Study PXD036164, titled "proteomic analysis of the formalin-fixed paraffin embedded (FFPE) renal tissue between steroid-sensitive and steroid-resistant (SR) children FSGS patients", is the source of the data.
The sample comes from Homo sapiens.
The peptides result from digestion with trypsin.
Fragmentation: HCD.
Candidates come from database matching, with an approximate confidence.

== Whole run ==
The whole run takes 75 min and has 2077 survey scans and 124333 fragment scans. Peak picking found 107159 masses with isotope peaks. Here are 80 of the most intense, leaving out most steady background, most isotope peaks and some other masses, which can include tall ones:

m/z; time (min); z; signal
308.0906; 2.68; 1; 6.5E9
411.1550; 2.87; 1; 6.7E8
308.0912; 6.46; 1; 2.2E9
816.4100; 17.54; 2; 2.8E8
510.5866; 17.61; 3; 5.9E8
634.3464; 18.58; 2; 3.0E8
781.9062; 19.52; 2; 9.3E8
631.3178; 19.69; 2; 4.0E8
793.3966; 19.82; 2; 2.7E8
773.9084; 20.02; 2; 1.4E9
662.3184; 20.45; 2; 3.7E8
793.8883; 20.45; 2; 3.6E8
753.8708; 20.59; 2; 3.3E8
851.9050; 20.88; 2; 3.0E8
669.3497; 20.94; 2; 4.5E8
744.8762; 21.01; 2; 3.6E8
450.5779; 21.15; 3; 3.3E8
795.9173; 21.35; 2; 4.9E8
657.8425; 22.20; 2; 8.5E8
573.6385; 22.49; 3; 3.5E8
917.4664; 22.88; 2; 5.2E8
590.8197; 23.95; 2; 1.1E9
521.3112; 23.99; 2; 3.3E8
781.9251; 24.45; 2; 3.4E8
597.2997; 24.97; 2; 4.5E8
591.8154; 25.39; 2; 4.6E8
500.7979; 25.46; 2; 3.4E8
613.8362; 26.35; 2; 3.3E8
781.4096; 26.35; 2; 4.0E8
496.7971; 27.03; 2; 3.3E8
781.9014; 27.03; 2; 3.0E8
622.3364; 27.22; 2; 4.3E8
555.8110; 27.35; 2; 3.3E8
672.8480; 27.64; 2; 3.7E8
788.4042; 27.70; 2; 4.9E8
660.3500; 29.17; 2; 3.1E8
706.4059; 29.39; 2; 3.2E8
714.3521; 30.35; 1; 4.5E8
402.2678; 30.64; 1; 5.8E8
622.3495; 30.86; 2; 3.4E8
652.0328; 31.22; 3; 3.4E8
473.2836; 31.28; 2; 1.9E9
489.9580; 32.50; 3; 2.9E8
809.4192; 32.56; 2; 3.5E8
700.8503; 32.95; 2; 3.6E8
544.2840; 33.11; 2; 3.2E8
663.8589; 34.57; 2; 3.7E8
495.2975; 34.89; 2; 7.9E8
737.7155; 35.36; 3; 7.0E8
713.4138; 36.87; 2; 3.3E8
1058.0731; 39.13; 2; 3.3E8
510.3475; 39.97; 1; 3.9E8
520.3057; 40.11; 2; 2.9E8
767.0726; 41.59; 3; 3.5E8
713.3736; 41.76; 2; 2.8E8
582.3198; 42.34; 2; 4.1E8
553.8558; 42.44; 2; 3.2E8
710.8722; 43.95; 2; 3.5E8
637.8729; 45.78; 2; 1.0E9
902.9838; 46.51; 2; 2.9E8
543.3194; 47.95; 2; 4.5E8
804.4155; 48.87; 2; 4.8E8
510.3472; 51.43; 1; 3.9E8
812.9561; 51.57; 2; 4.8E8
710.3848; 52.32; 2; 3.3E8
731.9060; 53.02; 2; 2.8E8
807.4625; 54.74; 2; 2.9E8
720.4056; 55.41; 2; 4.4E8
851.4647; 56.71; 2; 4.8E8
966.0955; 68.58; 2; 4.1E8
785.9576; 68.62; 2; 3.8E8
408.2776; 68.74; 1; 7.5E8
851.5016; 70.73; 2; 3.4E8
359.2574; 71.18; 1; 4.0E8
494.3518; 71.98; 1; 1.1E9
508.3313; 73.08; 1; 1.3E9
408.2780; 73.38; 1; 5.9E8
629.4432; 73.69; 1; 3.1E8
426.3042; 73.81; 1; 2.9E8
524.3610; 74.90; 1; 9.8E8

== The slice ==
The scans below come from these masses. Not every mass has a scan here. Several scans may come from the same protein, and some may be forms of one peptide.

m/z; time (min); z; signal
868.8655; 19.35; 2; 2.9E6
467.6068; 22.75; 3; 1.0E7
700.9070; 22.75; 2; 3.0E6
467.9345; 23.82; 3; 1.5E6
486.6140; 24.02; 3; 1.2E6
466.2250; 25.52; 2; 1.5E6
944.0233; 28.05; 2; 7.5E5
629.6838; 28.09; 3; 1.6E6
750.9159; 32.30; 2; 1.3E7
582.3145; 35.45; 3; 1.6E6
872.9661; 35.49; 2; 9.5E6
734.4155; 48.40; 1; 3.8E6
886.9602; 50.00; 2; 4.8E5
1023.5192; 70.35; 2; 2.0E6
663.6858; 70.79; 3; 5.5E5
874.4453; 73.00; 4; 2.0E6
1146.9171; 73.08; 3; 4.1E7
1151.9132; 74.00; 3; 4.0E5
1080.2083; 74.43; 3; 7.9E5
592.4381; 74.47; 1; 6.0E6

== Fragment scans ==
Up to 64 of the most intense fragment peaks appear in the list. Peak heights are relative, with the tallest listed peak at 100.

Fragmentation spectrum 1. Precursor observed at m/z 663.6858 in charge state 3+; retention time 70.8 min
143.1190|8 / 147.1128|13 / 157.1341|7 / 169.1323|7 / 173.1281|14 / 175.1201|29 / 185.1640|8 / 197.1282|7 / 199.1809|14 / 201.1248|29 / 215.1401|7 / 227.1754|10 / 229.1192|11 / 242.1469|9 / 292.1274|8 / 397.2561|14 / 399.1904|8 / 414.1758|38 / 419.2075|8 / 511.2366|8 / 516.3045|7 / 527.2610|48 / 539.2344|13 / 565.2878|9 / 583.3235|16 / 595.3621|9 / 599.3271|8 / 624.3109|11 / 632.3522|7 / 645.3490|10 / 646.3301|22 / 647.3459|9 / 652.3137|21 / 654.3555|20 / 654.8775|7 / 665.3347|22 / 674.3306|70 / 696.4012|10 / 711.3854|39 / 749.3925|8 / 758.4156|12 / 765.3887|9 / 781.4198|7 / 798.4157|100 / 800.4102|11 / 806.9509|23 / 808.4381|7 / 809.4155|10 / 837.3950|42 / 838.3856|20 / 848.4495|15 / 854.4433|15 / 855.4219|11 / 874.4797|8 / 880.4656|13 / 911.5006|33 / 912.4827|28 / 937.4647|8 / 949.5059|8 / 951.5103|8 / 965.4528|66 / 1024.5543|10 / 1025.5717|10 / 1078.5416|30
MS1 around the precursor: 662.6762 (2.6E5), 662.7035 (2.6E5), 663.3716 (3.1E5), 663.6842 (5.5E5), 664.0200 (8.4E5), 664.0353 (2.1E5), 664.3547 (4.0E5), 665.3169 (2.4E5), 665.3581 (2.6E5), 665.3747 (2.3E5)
Sequence: [+27.9949]-TFHIFYQLLSGAGEHLK (confidence 0.90)
Source protein: Myosin-10 (MYH10, P35580)
Assigned peaks: y1 (147.1128), y3 (397.2561), y5 (583.3235), y6 (654.3555), y7 (711.3854), y8 (798.4157), y9 (911.5006), b3 (414.1758), b4 (527.2610), b5 (674.3306), b6 (837.3950), b6++ (419.2075), b7 (965.4528), b8 (1078.5416), y15-NH3++ (848.4495), a7 (937.4647), LS-CO internal (173.1281), LL-CO internal (199.1809), LS internal (201.1248), LL internal (227.1754), YQ internal (292.1274)

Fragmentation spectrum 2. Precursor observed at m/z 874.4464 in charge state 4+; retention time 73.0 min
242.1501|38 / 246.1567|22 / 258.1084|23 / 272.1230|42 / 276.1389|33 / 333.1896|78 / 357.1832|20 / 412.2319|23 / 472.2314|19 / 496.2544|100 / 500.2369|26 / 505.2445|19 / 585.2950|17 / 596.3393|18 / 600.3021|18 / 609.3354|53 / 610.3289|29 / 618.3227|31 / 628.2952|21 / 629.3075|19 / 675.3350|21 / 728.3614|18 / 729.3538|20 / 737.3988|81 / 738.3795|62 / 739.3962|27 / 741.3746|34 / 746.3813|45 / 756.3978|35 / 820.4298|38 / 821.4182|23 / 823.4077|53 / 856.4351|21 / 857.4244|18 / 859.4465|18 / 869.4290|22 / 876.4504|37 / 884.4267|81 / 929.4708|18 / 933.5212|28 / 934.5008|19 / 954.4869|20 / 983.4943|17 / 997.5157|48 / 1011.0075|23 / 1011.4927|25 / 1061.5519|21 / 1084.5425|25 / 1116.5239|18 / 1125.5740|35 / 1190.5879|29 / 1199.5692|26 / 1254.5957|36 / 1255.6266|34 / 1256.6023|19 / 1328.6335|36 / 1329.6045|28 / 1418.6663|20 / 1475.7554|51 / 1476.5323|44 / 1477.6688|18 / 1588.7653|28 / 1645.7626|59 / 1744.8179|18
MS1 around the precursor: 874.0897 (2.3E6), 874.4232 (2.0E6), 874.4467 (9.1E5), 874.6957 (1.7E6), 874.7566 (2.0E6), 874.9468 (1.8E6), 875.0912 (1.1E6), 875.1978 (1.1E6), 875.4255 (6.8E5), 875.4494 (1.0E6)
Sequence: FQSAAIGALQEASEAYLVGLFEDTNLC[+57.0215]AIH[+57.0215]AK (confidence 0.40)
Source protein: Histone H3.3 (H3-3A, P84243), if the peptide is right
Assigned peaks: y3 (412.2319), y8 (983.4943), y9 (1084.5425), y10 (1199.5692), y10++ (600.3021), y11 (1328.6335), y13 (1588.7653), y14++ (823.4077), y16++ (929.4708), y17++ (1011.0075), y22++ (1254.5957), y27+++ (997.5157), b2 (276.1389), b5 (505.2445), b6 (618.3227), b7 (675.3350), b8 (746.3813), b8-H2O (728.3614), b8-NH3 (729.3538), b13-H2O (1256.6023), AIG internal (242.1501)

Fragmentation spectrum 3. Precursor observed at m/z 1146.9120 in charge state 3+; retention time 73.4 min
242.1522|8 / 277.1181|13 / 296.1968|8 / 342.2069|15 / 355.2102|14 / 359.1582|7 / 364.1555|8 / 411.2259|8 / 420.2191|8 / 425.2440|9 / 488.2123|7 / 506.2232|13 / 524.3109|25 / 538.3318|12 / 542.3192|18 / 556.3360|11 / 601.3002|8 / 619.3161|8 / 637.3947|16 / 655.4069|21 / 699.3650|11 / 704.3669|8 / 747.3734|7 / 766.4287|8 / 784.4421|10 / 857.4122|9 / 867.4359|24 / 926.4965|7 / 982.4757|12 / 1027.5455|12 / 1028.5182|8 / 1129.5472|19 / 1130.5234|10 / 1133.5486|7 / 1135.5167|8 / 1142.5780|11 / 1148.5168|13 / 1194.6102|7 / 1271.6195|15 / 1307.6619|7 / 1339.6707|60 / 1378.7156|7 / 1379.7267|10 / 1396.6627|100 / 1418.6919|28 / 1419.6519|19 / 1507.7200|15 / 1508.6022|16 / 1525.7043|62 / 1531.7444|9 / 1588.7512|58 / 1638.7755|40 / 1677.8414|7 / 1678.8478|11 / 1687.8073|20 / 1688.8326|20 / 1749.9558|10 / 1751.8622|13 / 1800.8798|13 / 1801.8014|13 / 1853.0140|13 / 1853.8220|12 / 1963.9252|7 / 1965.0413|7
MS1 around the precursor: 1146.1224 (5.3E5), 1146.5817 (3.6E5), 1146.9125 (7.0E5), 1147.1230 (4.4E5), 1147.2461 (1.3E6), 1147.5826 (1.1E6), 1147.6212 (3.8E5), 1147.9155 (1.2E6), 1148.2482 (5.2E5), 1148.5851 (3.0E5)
Sequence: FQ[+0.9840]SAAIGALQEASEAYLVGLFEDTNLC[+57.0215]AIHAK (confidence 0.98)
Source protein: Histone H3.3 (H3-3A, P84243)
Assigned peaks: y3 (355.2102), y6 (699.3650), y8 (926.4965), y9 (1027.5455), y10 (1142.5780), y11 (1271.6195), y12 (1418.6919), y13 (1531.7444), b2 (277.1181), b3 (364.1555), b5 (506.2232), b6 (619.3161), b8 (747.3734), b16 (1638.7755), b17 (1751.8622), b5-H2O (488.2123), b6-H2O (601.3002), AIG internal (242.1522), Q[+0.9840]SAA internal (359.1582)

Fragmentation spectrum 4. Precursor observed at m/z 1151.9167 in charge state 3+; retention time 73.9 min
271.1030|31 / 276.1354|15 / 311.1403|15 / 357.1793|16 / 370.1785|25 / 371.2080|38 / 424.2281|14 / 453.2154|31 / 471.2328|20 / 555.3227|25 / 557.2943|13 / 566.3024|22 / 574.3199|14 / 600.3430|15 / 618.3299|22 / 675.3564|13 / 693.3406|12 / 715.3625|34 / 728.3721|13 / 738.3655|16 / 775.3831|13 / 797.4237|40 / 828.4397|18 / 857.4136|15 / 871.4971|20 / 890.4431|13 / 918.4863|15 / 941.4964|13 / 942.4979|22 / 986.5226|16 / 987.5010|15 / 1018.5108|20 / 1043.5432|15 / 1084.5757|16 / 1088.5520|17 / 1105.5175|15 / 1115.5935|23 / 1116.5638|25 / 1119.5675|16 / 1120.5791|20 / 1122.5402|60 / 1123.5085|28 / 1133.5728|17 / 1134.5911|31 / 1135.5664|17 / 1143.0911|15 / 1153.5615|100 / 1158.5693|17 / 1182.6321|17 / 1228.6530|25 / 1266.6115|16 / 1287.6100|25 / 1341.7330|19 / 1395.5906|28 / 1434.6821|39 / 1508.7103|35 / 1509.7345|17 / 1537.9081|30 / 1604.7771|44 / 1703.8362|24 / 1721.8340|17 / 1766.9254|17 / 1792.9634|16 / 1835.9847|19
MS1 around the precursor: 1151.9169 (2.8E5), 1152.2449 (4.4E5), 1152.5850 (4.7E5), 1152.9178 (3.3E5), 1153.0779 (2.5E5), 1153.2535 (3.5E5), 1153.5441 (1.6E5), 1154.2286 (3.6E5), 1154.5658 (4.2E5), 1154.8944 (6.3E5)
Sequence: unknown

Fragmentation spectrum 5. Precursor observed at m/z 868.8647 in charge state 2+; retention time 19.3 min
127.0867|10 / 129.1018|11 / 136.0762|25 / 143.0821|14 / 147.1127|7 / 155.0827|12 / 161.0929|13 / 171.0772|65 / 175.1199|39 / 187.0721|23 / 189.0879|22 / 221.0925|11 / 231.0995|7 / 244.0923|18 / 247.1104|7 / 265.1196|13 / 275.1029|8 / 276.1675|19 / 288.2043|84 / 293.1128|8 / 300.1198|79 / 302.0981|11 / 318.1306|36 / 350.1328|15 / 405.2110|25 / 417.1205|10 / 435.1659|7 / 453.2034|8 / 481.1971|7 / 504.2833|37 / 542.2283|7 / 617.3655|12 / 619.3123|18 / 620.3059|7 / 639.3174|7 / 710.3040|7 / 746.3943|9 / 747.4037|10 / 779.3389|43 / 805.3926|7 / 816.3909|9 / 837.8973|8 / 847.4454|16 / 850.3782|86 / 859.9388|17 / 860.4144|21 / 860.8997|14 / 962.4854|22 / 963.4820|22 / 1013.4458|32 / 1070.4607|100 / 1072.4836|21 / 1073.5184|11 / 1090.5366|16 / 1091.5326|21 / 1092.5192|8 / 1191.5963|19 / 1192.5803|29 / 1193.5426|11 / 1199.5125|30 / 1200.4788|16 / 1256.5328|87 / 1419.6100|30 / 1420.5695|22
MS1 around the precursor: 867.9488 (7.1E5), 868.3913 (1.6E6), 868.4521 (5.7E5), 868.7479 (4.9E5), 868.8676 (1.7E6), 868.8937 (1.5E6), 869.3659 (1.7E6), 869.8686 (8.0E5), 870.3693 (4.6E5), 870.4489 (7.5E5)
Sequence: STEYGEGYAC[+57.0215]DTDLR (confidence 0.99)
Source protein: Uromodulin (UMOD, P07911)
Assigned peaks: y1 (175.1199), y2 (288.2043), y4 (504.2833), y5 (619.3123), y6 (779.3389), y7 (850.3782), y8 (1013.4458), y9 (1070.4607), y10 (1199.5125), y11 (1256.5328), y12 (1419.6100), y12++ (710.3040), b2 (189.0879), b3 (318.1306), b4 (481.1971), b2-H2O (171.0772), b3-H2O (300.1198), a2 (161.0929), a4 (453.2034), GE internal (187.0721), YG internal (221.0925), TE internal (231.0995), imm Y (136.0762)

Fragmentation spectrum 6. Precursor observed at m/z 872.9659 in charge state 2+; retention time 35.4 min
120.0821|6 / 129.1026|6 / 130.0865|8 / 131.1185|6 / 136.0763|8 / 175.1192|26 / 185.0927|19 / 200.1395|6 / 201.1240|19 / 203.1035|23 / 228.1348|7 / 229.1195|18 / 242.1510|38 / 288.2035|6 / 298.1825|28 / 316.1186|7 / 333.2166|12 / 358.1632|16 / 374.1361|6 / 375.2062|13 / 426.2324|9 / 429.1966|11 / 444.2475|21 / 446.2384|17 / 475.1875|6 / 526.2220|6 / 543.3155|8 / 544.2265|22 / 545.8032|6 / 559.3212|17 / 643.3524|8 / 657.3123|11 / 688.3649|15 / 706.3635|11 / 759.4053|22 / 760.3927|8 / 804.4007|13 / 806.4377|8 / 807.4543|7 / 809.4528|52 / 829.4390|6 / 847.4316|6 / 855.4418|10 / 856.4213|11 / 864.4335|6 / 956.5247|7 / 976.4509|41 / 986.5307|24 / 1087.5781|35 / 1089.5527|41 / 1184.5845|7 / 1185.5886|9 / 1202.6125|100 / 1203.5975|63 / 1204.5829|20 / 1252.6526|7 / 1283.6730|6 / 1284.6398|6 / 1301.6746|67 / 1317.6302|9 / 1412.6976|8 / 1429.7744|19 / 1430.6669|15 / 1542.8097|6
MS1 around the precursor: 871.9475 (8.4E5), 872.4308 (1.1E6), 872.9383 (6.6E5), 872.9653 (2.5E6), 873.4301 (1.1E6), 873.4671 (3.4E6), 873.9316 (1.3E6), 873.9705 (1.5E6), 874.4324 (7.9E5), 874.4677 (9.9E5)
Sequence: TTLQVDTLNAELAAER (confidence 0.99)
Source protein: Myosin-10 (MYH10, P35580)
Assigned peaks: y1 (175.1192), y4 (446.2384), y5 (559.3212), y6 (688.3649), y7 (759.4053), y10 (1087.5781), y11 (1202.6125), y12 (1301.6746), y14 (1542.8097), b2 (203.1035), b4 (444.2475), b5 (543.3155), y8-NH3 (856.4213), y11-H2O (1184.5845), y11-NH3 (1185.5886), y12-H2O (1283.6730), y12-NH3 (1284.6398), y13-NH3 (1412.6976), y13-H2O++ (706.3635), b2-H2O (185.0927), b4-H2O (426.2324), b8-NH3 (855.4418), QV-CO internal (200.1395), QV internal (228.1348), LQ internal (242.1510)

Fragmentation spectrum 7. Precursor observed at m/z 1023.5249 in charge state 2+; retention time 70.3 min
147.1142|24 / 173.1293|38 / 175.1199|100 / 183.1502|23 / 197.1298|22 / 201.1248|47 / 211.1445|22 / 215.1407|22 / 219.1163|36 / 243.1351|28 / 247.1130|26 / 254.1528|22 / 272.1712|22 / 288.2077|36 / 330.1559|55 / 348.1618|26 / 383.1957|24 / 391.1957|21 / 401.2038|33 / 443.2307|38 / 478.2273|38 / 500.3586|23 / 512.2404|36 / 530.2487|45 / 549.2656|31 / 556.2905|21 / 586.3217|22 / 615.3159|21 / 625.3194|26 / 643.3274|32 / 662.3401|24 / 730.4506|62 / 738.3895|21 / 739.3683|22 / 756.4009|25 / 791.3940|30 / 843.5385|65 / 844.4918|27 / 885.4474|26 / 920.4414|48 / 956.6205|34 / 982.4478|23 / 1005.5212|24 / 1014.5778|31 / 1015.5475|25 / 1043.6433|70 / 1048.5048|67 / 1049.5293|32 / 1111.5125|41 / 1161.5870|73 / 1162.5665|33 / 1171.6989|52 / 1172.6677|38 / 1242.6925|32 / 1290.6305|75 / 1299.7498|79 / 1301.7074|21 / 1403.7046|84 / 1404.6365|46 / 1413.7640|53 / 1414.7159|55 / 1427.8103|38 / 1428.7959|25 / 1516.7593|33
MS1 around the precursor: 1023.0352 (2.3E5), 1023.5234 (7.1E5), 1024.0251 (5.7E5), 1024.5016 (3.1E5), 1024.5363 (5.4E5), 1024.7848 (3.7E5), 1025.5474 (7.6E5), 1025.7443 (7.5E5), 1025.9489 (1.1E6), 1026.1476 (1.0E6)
Sequence: SLEAEILQ[+0.9840]LQEELASSER (confidence 0.98)
Source protein: Myosin-10 (MYH10, P35580)
Assigned peaks: y1 (175.1199), y3 (391.1957), y4 (478.2273), y5 (549.2656), y6 (662.3401), y7 (791.3940), y8 (920.4414), y9 (1048.5048), y10 (1161.5870), y11 (1290.6305), y12 (1403.7046), y13 (1516.7593), b2 (201.1248), b4 (401.2038), b5 (530.2487), b6 (643.3274), b7 (756.4009), b8 (885.4474), b4-H2O (383.1957), b5-H2O (512.2404), b6-H2O (625.3194), b7-H2O (738.3895), a2 (173.1293), LE-CO internal (215.1407), LE internal (243.1351)

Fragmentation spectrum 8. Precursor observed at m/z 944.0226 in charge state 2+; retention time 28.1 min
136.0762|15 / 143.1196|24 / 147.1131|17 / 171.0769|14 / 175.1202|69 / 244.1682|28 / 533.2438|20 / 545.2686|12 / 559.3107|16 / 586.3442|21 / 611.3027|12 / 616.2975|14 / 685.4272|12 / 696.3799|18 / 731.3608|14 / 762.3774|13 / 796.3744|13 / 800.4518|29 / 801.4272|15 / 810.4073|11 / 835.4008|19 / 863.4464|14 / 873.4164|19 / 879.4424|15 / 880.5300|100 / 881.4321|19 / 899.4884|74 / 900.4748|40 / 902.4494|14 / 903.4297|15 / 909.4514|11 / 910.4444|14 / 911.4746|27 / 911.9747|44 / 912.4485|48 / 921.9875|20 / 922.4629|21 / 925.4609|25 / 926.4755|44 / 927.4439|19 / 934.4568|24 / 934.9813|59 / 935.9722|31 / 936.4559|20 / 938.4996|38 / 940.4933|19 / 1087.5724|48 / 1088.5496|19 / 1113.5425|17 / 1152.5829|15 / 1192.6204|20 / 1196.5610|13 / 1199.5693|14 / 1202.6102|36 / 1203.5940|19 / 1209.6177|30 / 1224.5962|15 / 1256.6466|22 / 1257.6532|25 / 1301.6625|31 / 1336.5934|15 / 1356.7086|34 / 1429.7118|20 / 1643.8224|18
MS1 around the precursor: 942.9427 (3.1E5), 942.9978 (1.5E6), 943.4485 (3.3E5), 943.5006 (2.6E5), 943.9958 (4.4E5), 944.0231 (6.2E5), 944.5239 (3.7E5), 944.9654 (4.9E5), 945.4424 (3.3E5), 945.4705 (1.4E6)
Sequence: K[+14.0157]TTLQVDTLNAELAAER (confidence 0.40)
Source protein: Myosin-10 (MYH10, P35580), if the peptide is right
Assigned peaks: y1 (175.1202), y5 (559.3107), y10 (1087.5724), y11 (1202.6102), y12 (1301.6625), y13 (1429.7118), b2 (244.1682), b5 (586.3442), b6 (685.4272), b7 (800.4518)

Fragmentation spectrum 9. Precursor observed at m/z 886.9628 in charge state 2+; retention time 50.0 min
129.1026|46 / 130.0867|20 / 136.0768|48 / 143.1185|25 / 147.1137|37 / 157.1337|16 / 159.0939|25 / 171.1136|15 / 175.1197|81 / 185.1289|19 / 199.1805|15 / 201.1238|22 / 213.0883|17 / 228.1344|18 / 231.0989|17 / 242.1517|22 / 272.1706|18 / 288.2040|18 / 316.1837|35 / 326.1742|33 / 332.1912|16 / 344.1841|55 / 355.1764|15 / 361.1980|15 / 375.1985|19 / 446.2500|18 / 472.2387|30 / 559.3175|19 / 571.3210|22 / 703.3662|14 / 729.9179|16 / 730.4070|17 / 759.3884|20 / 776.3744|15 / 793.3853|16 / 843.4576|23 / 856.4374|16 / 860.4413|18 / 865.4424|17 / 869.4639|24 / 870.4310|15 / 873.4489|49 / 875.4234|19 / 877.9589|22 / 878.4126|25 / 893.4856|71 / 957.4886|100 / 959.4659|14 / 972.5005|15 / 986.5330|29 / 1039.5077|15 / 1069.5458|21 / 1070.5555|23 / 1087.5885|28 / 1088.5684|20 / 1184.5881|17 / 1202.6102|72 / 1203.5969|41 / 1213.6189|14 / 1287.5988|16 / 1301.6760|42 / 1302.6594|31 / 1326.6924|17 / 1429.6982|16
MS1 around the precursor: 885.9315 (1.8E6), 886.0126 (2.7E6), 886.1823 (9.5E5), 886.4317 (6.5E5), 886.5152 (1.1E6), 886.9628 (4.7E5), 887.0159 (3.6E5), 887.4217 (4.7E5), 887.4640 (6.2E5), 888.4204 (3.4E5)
Compared with scan 6, this peptide measures about 27.99 Da heavier. Recurring here: that scan's y1, y5, y10, y11 and y12. Shifted by that mass: that scan's b2 to 231.0989, b4 to 472.2387.
Sequence: [+27.9949]-TTLQVDTLNAELAAER (confidence 0.85)
Source protein: Myosin-10 (MYH10, P35580)
Assigned peaks: y1 (175.1197), y3 (375.1985), y5 (559.3175), y8 (873.4489), y9 (986.5330), y10 (1087.5885), y11 (1202.6102), y12 (1301.6760), b2 (231.0989), b3 (344.1841), b4 (472.2387), y10-NH3 (1070.5555), y11-H2O (1184.5881), b2-H2O (213.0883), b3-H2O (326.1742), a3 (316.1837), parent-H2O++ (877.9589)

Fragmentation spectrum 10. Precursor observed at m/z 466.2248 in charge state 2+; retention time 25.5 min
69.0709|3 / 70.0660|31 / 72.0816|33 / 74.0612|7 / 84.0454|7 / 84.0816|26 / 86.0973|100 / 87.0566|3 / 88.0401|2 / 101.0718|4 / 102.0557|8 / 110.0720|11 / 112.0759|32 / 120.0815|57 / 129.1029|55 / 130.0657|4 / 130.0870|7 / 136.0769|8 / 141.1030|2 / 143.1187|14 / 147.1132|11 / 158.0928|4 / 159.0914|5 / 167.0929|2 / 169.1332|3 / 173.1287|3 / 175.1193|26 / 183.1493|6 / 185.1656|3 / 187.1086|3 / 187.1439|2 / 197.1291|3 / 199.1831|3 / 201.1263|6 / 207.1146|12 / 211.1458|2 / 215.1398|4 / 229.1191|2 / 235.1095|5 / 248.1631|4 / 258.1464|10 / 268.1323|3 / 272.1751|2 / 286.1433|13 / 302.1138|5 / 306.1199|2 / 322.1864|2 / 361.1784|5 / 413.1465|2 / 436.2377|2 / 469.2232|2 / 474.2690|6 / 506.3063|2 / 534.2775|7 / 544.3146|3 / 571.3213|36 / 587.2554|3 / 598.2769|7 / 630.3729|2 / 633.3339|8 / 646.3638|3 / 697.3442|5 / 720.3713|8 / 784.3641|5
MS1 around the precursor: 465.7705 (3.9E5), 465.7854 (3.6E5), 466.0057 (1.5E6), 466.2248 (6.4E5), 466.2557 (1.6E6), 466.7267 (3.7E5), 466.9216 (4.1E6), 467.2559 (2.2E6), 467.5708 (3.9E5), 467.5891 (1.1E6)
Sequence: FSVQ[+0.9840]M[+15.9949]FR (confidence 0.90)
Source protein: Uromodulin (UMOD, P07911)
Assigned peaks: y1 (175.1193), y2 (322.1864), y3 (469.2232), y4 (598.2769), y5 (697.3442), y6 (784.3641), b2 (235.1095), y1-NH3 (158.0928), y5-CH4SO (633.3339), y6-CH4SO (720.3713), a2 (207.1146), imm V (72.0816), imm F (120.0815)

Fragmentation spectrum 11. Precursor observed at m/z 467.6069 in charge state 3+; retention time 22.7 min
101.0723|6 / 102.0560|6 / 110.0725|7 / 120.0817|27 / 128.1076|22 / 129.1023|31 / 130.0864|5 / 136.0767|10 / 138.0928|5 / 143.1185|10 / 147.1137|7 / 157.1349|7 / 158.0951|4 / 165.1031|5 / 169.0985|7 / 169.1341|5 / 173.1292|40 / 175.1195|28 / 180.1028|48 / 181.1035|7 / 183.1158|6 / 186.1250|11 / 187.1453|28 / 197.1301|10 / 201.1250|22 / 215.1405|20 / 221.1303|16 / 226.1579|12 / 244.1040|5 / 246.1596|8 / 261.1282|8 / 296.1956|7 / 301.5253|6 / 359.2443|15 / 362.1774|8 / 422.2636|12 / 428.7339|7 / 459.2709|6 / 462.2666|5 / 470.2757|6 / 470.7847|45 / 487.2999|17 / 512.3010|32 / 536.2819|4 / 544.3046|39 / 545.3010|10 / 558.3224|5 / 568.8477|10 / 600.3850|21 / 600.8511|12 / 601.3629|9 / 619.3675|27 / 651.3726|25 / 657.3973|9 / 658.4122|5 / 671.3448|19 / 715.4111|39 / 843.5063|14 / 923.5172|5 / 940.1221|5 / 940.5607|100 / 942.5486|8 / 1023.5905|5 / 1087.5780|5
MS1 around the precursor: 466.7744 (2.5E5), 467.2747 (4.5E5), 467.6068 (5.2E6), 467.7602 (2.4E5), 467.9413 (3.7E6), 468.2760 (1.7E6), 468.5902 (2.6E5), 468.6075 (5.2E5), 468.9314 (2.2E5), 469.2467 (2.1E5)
Sequence: VTIM[+15.9949]PKDIQLAR (confidence 0.99)
Source protein: Histone H3.3 (H3-3A, P84243) (or a close relative)
Assigned peaks: y1 (175.1195), y2 (246.1596), y3 (359.2443), y4 (487.2999), y5 (600.3850), y6 (715.4111), y7 (843.5063), y7++ (422.2636), y8 (940.5607), y8++ (470.7847), y9 (1087.5780), y9++ (544.3046), y10++ (600.8511), y11++ (651.3726), b2 (201.1250), y1-NH3 (158.0951), y4-NH3 (470.2757), y8-NH3 (923.5172), y8-NH3++ (462.2666), y9-CH4SO++ (512.3010), y10-CH4SO++ (568.8477), y11-CH4SO++ (619.3675), b2-H2O (183.1158), b3-H2O (296.1956), a2 (173.1292), TI-CO internal (187.1453), TI-H2O internal (197.1301), TI internal (215.1405), PK internal (226.1579), IM[+15.9949] internal (261.1282), TIM[+15.9949] internal (362.1774), imm Q (101.0723)

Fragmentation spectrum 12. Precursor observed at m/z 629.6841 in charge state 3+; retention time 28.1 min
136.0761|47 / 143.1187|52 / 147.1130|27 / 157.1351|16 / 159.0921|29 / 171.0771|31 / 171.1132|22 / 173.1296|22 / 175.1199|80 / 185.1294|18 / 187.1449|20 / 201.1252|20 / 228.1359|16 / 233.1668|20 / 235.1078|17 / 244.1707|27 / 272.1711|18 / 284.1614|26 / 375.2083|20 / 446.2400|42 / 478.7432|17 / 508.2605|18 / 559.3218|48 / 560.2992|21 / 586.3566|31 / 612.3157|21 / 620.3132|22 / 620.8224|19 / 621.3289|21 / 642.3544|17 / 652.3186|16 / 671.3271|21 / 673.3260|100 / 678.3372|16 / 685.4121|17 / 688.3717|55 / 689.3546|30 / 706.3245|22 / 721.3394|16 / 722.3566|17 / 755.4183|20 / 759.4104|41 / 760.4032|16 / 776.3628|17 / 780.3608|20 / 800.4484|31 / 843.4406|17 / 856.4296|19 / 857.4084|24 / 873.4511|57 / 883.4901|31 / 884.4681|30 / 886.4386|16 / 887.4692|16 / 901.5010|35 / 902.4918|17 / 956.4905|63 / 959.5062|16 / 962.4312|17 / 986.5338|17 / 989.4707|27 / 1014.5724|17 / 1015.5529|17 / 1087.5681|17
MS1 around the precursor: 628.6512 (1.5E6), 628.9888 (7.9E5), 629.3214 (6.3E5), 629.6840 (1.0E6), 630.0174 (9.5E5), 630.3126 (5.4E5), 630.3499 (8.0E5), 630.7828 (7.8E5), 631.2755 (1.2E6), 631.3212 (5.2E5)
Compared with scan 6, this peptide measures about 142.11 Da heavier. The peaks in common include scan 6's y1, y4, y5, y6, y7 and y10. Shifted by that mass: that scan's b4 to 586.3566 (b5 here), b5 to 685.4121 (b6 here).
Sequence: K[+14.0157]TTLQVDTLNAELAAER (confidence 0.90)
Source protein: Myosin-10 (MYH10, P35580)
Assigned peaks: y1 (175.1199), y4 (446.2400), y5 (559.3218), y6 (688.3717), y7 (759.4104), y8 (873.4511), y9 (986.5338), y10 (1087.5681), b5 (586.3566), b6 (685.4121), b7 (800.4484), b8 (901.5010), b9 (1014.5724), y6-NH3 (671.3271), y8-NH3 (856.4296), b8-H2O (883.4901), b8-NH3 (884.4681)

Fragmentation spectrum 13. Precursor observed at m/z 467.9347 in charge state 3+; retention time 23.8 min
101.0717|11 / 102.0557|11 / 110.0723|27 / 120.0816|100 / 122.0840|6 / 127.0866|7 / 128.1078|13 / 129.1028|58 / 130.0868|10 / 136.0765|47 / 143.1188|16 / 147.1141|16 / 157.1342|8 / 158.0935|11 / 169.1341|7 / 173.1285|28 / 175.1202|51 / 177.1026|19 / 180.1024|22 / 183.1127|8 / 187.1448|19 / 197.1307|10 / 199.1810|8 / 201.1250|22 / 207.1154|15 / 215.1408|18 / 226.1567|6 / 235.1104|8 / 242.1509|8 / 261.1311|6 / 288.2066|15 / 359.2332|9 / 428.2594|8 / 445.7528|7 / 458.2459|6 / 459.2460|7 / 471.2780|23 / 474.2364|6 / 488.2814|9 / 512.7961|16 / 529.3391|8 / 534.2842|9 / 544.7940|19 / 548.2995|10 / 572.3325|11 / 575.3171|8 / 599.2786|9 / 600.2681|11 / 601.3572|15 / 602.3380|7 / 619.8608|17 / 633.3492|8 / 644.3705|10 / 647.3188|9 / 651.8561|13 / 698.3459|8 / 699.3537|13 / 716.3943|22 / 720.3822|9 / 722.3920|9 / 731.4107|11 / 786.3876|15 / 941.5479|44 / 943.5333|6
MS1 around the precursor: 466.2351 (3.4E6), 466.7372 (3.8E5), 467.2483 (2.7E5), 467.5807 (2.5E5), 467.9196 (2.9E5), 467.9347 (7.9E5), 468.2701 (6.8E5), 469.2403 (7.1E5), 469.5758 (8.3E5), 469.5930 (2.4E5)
Relative to scan 11, this peptide measures about 0.98 Da heavier. Recurring here: scan 11's b2 and y1. Moved by the same mass, divided by the ion's charge: scan 11's y4 to 488.2814, y5 to 601.3572, y6 to 716.3943, y8 to 941.5479, y8++ to 471.2780.
Sequence: VTIM[+15.9949]PKDIQ[+0.9840]LAR (confidence 0.98)
Source protein: Histone H3.3 (H3-3A, P84243) (or a close relative)
Assigned peaks: y1 (175.1202), y3 (359.2332), y4 (488.2814), y5 (601.3572), y6 (716.3943), y8 (941.5479), y8++ (471.2780), y9++ (544.7940), y11++ (651.8561), b2 (201.1250), y1-NH3 (158.0935), y6-NH3 (699.3537), y9-CH4SO++ (512.7961), y11-CH4SO++ (619.8608), b2-H2O (183.1127), a2 (173.1285)

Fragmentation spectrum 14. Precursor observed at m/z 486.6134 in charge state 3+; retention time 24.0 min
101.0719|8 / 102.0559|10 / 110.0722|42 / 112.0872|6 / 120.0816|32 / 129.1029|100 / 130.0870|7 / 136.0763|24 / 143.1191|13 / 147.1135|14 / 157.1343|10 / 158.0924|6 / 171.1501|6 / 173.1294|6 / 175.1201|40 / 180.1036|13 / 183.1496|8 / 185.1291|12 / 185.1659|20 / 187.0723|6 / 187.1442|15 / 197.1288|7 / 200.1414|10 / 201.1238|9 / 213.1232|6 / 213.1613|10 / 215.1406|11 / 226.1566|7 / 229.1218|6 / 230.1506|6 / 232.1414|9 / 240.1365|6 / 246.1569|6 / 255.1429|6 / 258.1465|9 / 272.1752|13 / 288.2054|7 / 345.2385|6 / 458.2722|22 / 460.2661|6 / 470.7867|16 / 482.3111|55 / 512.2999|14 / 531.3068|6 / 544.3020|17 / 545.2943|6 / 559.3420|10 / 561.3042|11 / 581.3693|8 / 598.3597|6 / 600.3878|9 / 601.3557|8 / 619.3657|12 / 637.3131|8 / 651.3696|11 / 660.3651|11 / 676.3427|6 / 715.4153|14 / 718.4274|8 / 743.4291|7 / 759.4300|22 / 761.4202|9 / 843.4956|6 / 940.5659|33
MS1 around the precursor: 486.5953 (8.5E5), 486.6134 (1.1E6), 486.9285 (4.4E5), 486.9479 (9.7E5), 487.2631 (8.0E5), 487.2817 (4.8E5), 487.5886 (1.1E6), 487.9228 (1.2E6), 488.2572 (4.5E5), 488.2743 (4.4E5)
Against scan 11, the neutral mass is about 57.02 Da heavier. Shared peaks include that scan's y1, y2, y5, y6, y8, y8++, y9++ and y11++. Moved by the same mass: that scan's b2 to 258.1465.
Sequence: [+57.0215]-VTIM[+15.9949]PKDIQLAR (confidence 0.85)
Source protein: Histone H3.3 (H3-3A, P84243) (or a close relative)
Assigned peaks: y1 (175.1201), y2 (246.1569), y5 (600.3878), y6 (715.4153), y8 (940.5659), y8++ (470.7867), y9++ (544.3020), y11++ (651.3696), b2 (258.1465), y1-NH3 (158.0924), b2-H2O (240.1365), a1 (129.1029), a2 (230.1506), imm Q (101.0719), imm R-NH3 (112.0872)

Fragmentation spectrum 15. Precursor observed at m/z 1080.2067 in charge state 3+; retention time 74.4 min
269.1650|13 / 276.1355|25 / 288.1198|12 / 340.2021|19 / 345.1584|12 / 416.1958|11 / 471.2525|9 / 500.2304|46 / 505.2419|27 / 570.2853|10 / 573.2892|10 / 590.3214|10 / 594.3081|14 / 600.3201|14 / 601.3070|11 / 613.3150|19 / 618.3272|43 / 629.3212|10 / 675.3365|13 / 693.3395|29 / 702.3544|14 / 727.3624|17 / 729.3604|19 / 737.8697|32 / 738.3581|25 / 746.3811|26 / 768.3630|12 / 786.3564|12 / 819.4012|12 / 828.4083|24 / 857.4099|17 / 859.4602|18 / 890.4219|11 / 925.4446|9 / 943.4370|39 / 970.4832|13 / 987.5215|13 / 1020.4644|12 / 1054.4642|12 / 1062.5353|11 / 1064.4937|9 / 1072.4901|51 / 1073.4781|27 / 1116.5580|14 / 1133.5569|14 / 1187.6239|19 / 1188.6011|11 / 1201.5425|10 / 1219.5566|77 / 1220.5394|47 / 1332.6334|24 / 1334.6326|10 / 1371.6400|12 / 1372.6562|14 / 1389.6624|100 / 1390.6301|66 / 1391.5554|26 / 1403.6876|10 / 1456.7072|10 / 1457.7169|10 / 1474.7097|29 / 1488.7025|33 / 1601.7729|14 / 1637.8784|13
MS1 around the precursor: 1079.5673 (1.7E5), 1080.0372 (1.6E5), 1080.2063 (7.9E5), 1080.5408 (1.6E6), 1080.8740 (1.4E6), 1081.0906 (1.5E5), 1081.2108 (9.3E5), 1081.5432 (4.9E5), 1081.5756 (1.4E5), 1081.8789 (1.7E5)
Sequence: FQSAAIGALQEASEAYLVGLFEDTNLC[+57.0215]AIH (confidence 0.99)
Source protein: Histone H3.3 (H3-3A, P84243)
Assigned peaks: y2 (269.1650), y3 (340.2021), y4 (500.2304), y5 (613.3150), y6 (727.3624), y7 (828.4083), y8 (943.4370), y9 (1072.4901), y10 (1219.5566), y11 (1332.6334), y12 (1389.6624), y13 (1488.7025), y14 (1601.7729), b2 (276.1355), b5 (505.2419), b6 (618.3272), b7 (675.3365), b8 (746.3811), b9 (859.4602), b10 (987.5215), b11 (1116.5580), b12 (1187.6239), b14 (1403.6876), b15 (1474.7097), y9-H2O (1054.4642), y10-H2O (1201.5425), y12-H2O (1371.6400), b3-H2O (345.1584), b4-H2O (416.1958), b6-H2O (600.3201), b6-NH3 (601.3070), b8-NH3 (729.3604), b10-NH3 (970.4832), b15-H2O (1456.7072), b15-NH3 (1457.7169), EAS internal (288.1198)

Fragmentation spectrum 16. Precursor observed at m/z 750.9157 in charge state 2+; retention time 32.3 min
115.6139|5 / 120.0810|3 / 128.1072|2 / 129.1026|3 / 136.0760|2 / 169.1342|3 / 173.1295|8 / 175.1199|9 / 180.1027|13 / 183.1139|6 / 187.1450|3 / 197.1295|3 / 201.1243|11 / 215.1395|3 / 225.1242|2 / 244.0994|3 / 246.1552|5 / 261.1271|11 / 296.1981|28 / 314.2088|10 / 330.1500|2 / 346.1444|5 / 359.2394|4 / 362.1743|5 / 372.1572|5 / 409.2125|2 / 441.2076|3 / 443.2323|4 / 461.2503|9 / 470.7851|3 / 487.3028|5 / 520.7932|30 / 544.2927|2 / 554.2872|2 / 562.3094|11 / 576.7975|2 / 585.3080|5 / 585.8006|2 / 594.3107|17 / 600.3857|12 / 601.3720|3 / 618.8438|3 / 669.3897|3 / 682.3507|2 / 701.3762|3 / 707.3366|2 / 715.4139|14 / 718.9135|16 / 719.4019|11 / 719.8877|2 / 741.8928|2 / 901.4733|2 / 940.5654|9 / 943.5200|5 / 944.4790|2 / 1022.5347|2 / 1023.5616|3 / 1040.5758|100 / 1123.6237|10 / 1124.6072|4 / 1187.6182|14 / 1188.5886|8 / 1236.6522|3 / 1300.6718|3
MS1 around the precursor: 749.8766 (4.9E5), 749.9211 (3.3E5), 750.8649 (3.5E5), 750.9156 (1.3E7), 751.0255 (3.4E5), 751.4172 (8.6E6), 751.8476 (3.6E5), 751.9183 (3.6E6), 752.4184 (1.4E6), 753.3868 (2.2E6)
Relative to scan 14, this peptide measures about 43.00 Da heavier. Recurring here: scan 14's y1, y2, y5 and y6.
Sequence: VTIM[+15.9949]PK[+100.0160]DIQLAR (confidence 0.90)
Source protein: Histone H3.3 (H3-3A, P84243) (or a close relative)
Assigned peaks: y1 (175.1199), y2 (246.1552), y3 (359.2394), y4 (487.3028), y5 (600.3857), y6 (715.4139), y7 (943.5200), y8 (1040.5758), y8++ (520.7932), y9 (1187.6182), y9++ (594.3107), y11++ (701.3762), b2 (201.1243), b3 (314.2088), b4 (461.2503), y8-NH3 (1023.5616), y9-CH4SO++ (562.3094), y9-H2O++ (585.3080), y9-NH3++ (585.8006), b2-H2O (183.1139), b3-H2O (296.1981), b4-H2O (443.2323), a2 (173.1295), parent-CH4SO++ (718.9135), TI-CO internal (187.1450), TI-H2O internal (197.1295), TI internal (215.1395), IM[+15.9949] internal (261.1271), TIM[+15.9949] internal (362.1743), PK[+100.0160]DI internal (554.2872)

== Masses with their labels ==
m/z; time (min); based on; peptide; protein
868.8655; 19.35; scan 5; STEYGEGYAC[+57.0215]DTDLR; UMOD
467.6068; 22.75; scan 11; VTIM[+15.9949]PKDIQLAR; H3-3A (or a close relative)
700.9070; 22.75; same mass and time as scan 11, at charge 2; VTIM[+15.9949]PKDIQLAR; H3-3A (or a close relative)
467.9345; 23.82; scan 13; VTIM[+15.9949]PKDIQ[+0.9840]LAR; H3-3A (or a close relative)
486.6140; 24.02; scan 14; [+57.0215]-VTIM[+15.9949]PKDIQLAR; H3-3A (or a close relative)
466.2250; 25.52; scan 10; FSVQ[+0.9840]M[+15.9949]FR; UMOD
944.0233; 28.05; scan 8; K[+14.0157]TTLQVDTLNAELAAER (only a guess); MYH10, if the peptide is right
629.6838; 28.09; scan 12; K[+14.0157]TTLQVDTLNAELAAER; MYH10
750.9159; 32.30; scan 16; VTIM[+15.9949]PK[+100.0160]DIQLAR; H3-3A (or a close relative)
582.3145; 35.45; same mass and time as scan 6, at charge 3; TTLQVDTLNAELAAER; MYH10
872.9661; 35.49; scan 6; TTLQVDTLNAELAAER; MYH10
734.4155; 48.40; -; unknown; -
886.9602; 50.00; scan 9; [+27.9949]-TTLQVDTLNAELAAER; MYH10
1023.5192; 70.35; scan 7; SLEAEILQ[+0.9840]LQEELASSER; MYH10
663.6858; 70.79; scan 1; [+27.9949]-TFHIFYQLLSGAGEHLK; MYH10
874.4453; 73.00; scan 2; FQSAAIGALQEASEAYLVGLFEDTNLC[+57.0215]AIH[+57.0215]AK (only a guess); H3-3A, if the peptide is right
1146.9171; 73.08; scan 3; FQ[+0.9840]SAAIGALQEASEAYLVGLFEDTNLC[+57.0215]AIHAK; H3-3A
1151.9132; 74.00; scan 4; unknown; -
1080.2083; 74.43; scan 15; FQSAAIGALQEASEAYLVGLFEDTNLC[+57.0215]AIH; H3-3A
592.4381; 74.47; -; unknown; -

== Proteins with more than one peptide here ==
- Scans 1, 6, 7, 9 and 12: 4 peptides of Myosin-10 (MYH10, P35580). These scans cover residues 280-296, 1684-1701 and 1761-1777 of its 1976 residues. Scan 8 may belong here too.
- Scans 3, 11, 13, 14, 15 and 16: 3 peptides of Histone H3.3 (H3-3A, P84243). These scans cover residues 85-116 and 118-129 of its 136 residues. 1 of the peptides could also come from a close relative. Scan 2 may belong here too.
- Scans 5 and 10: 2 peptides of Uromodulin (UMOD, P07911). These scans cover residues 186-200 and 548-554 of its 640 residues.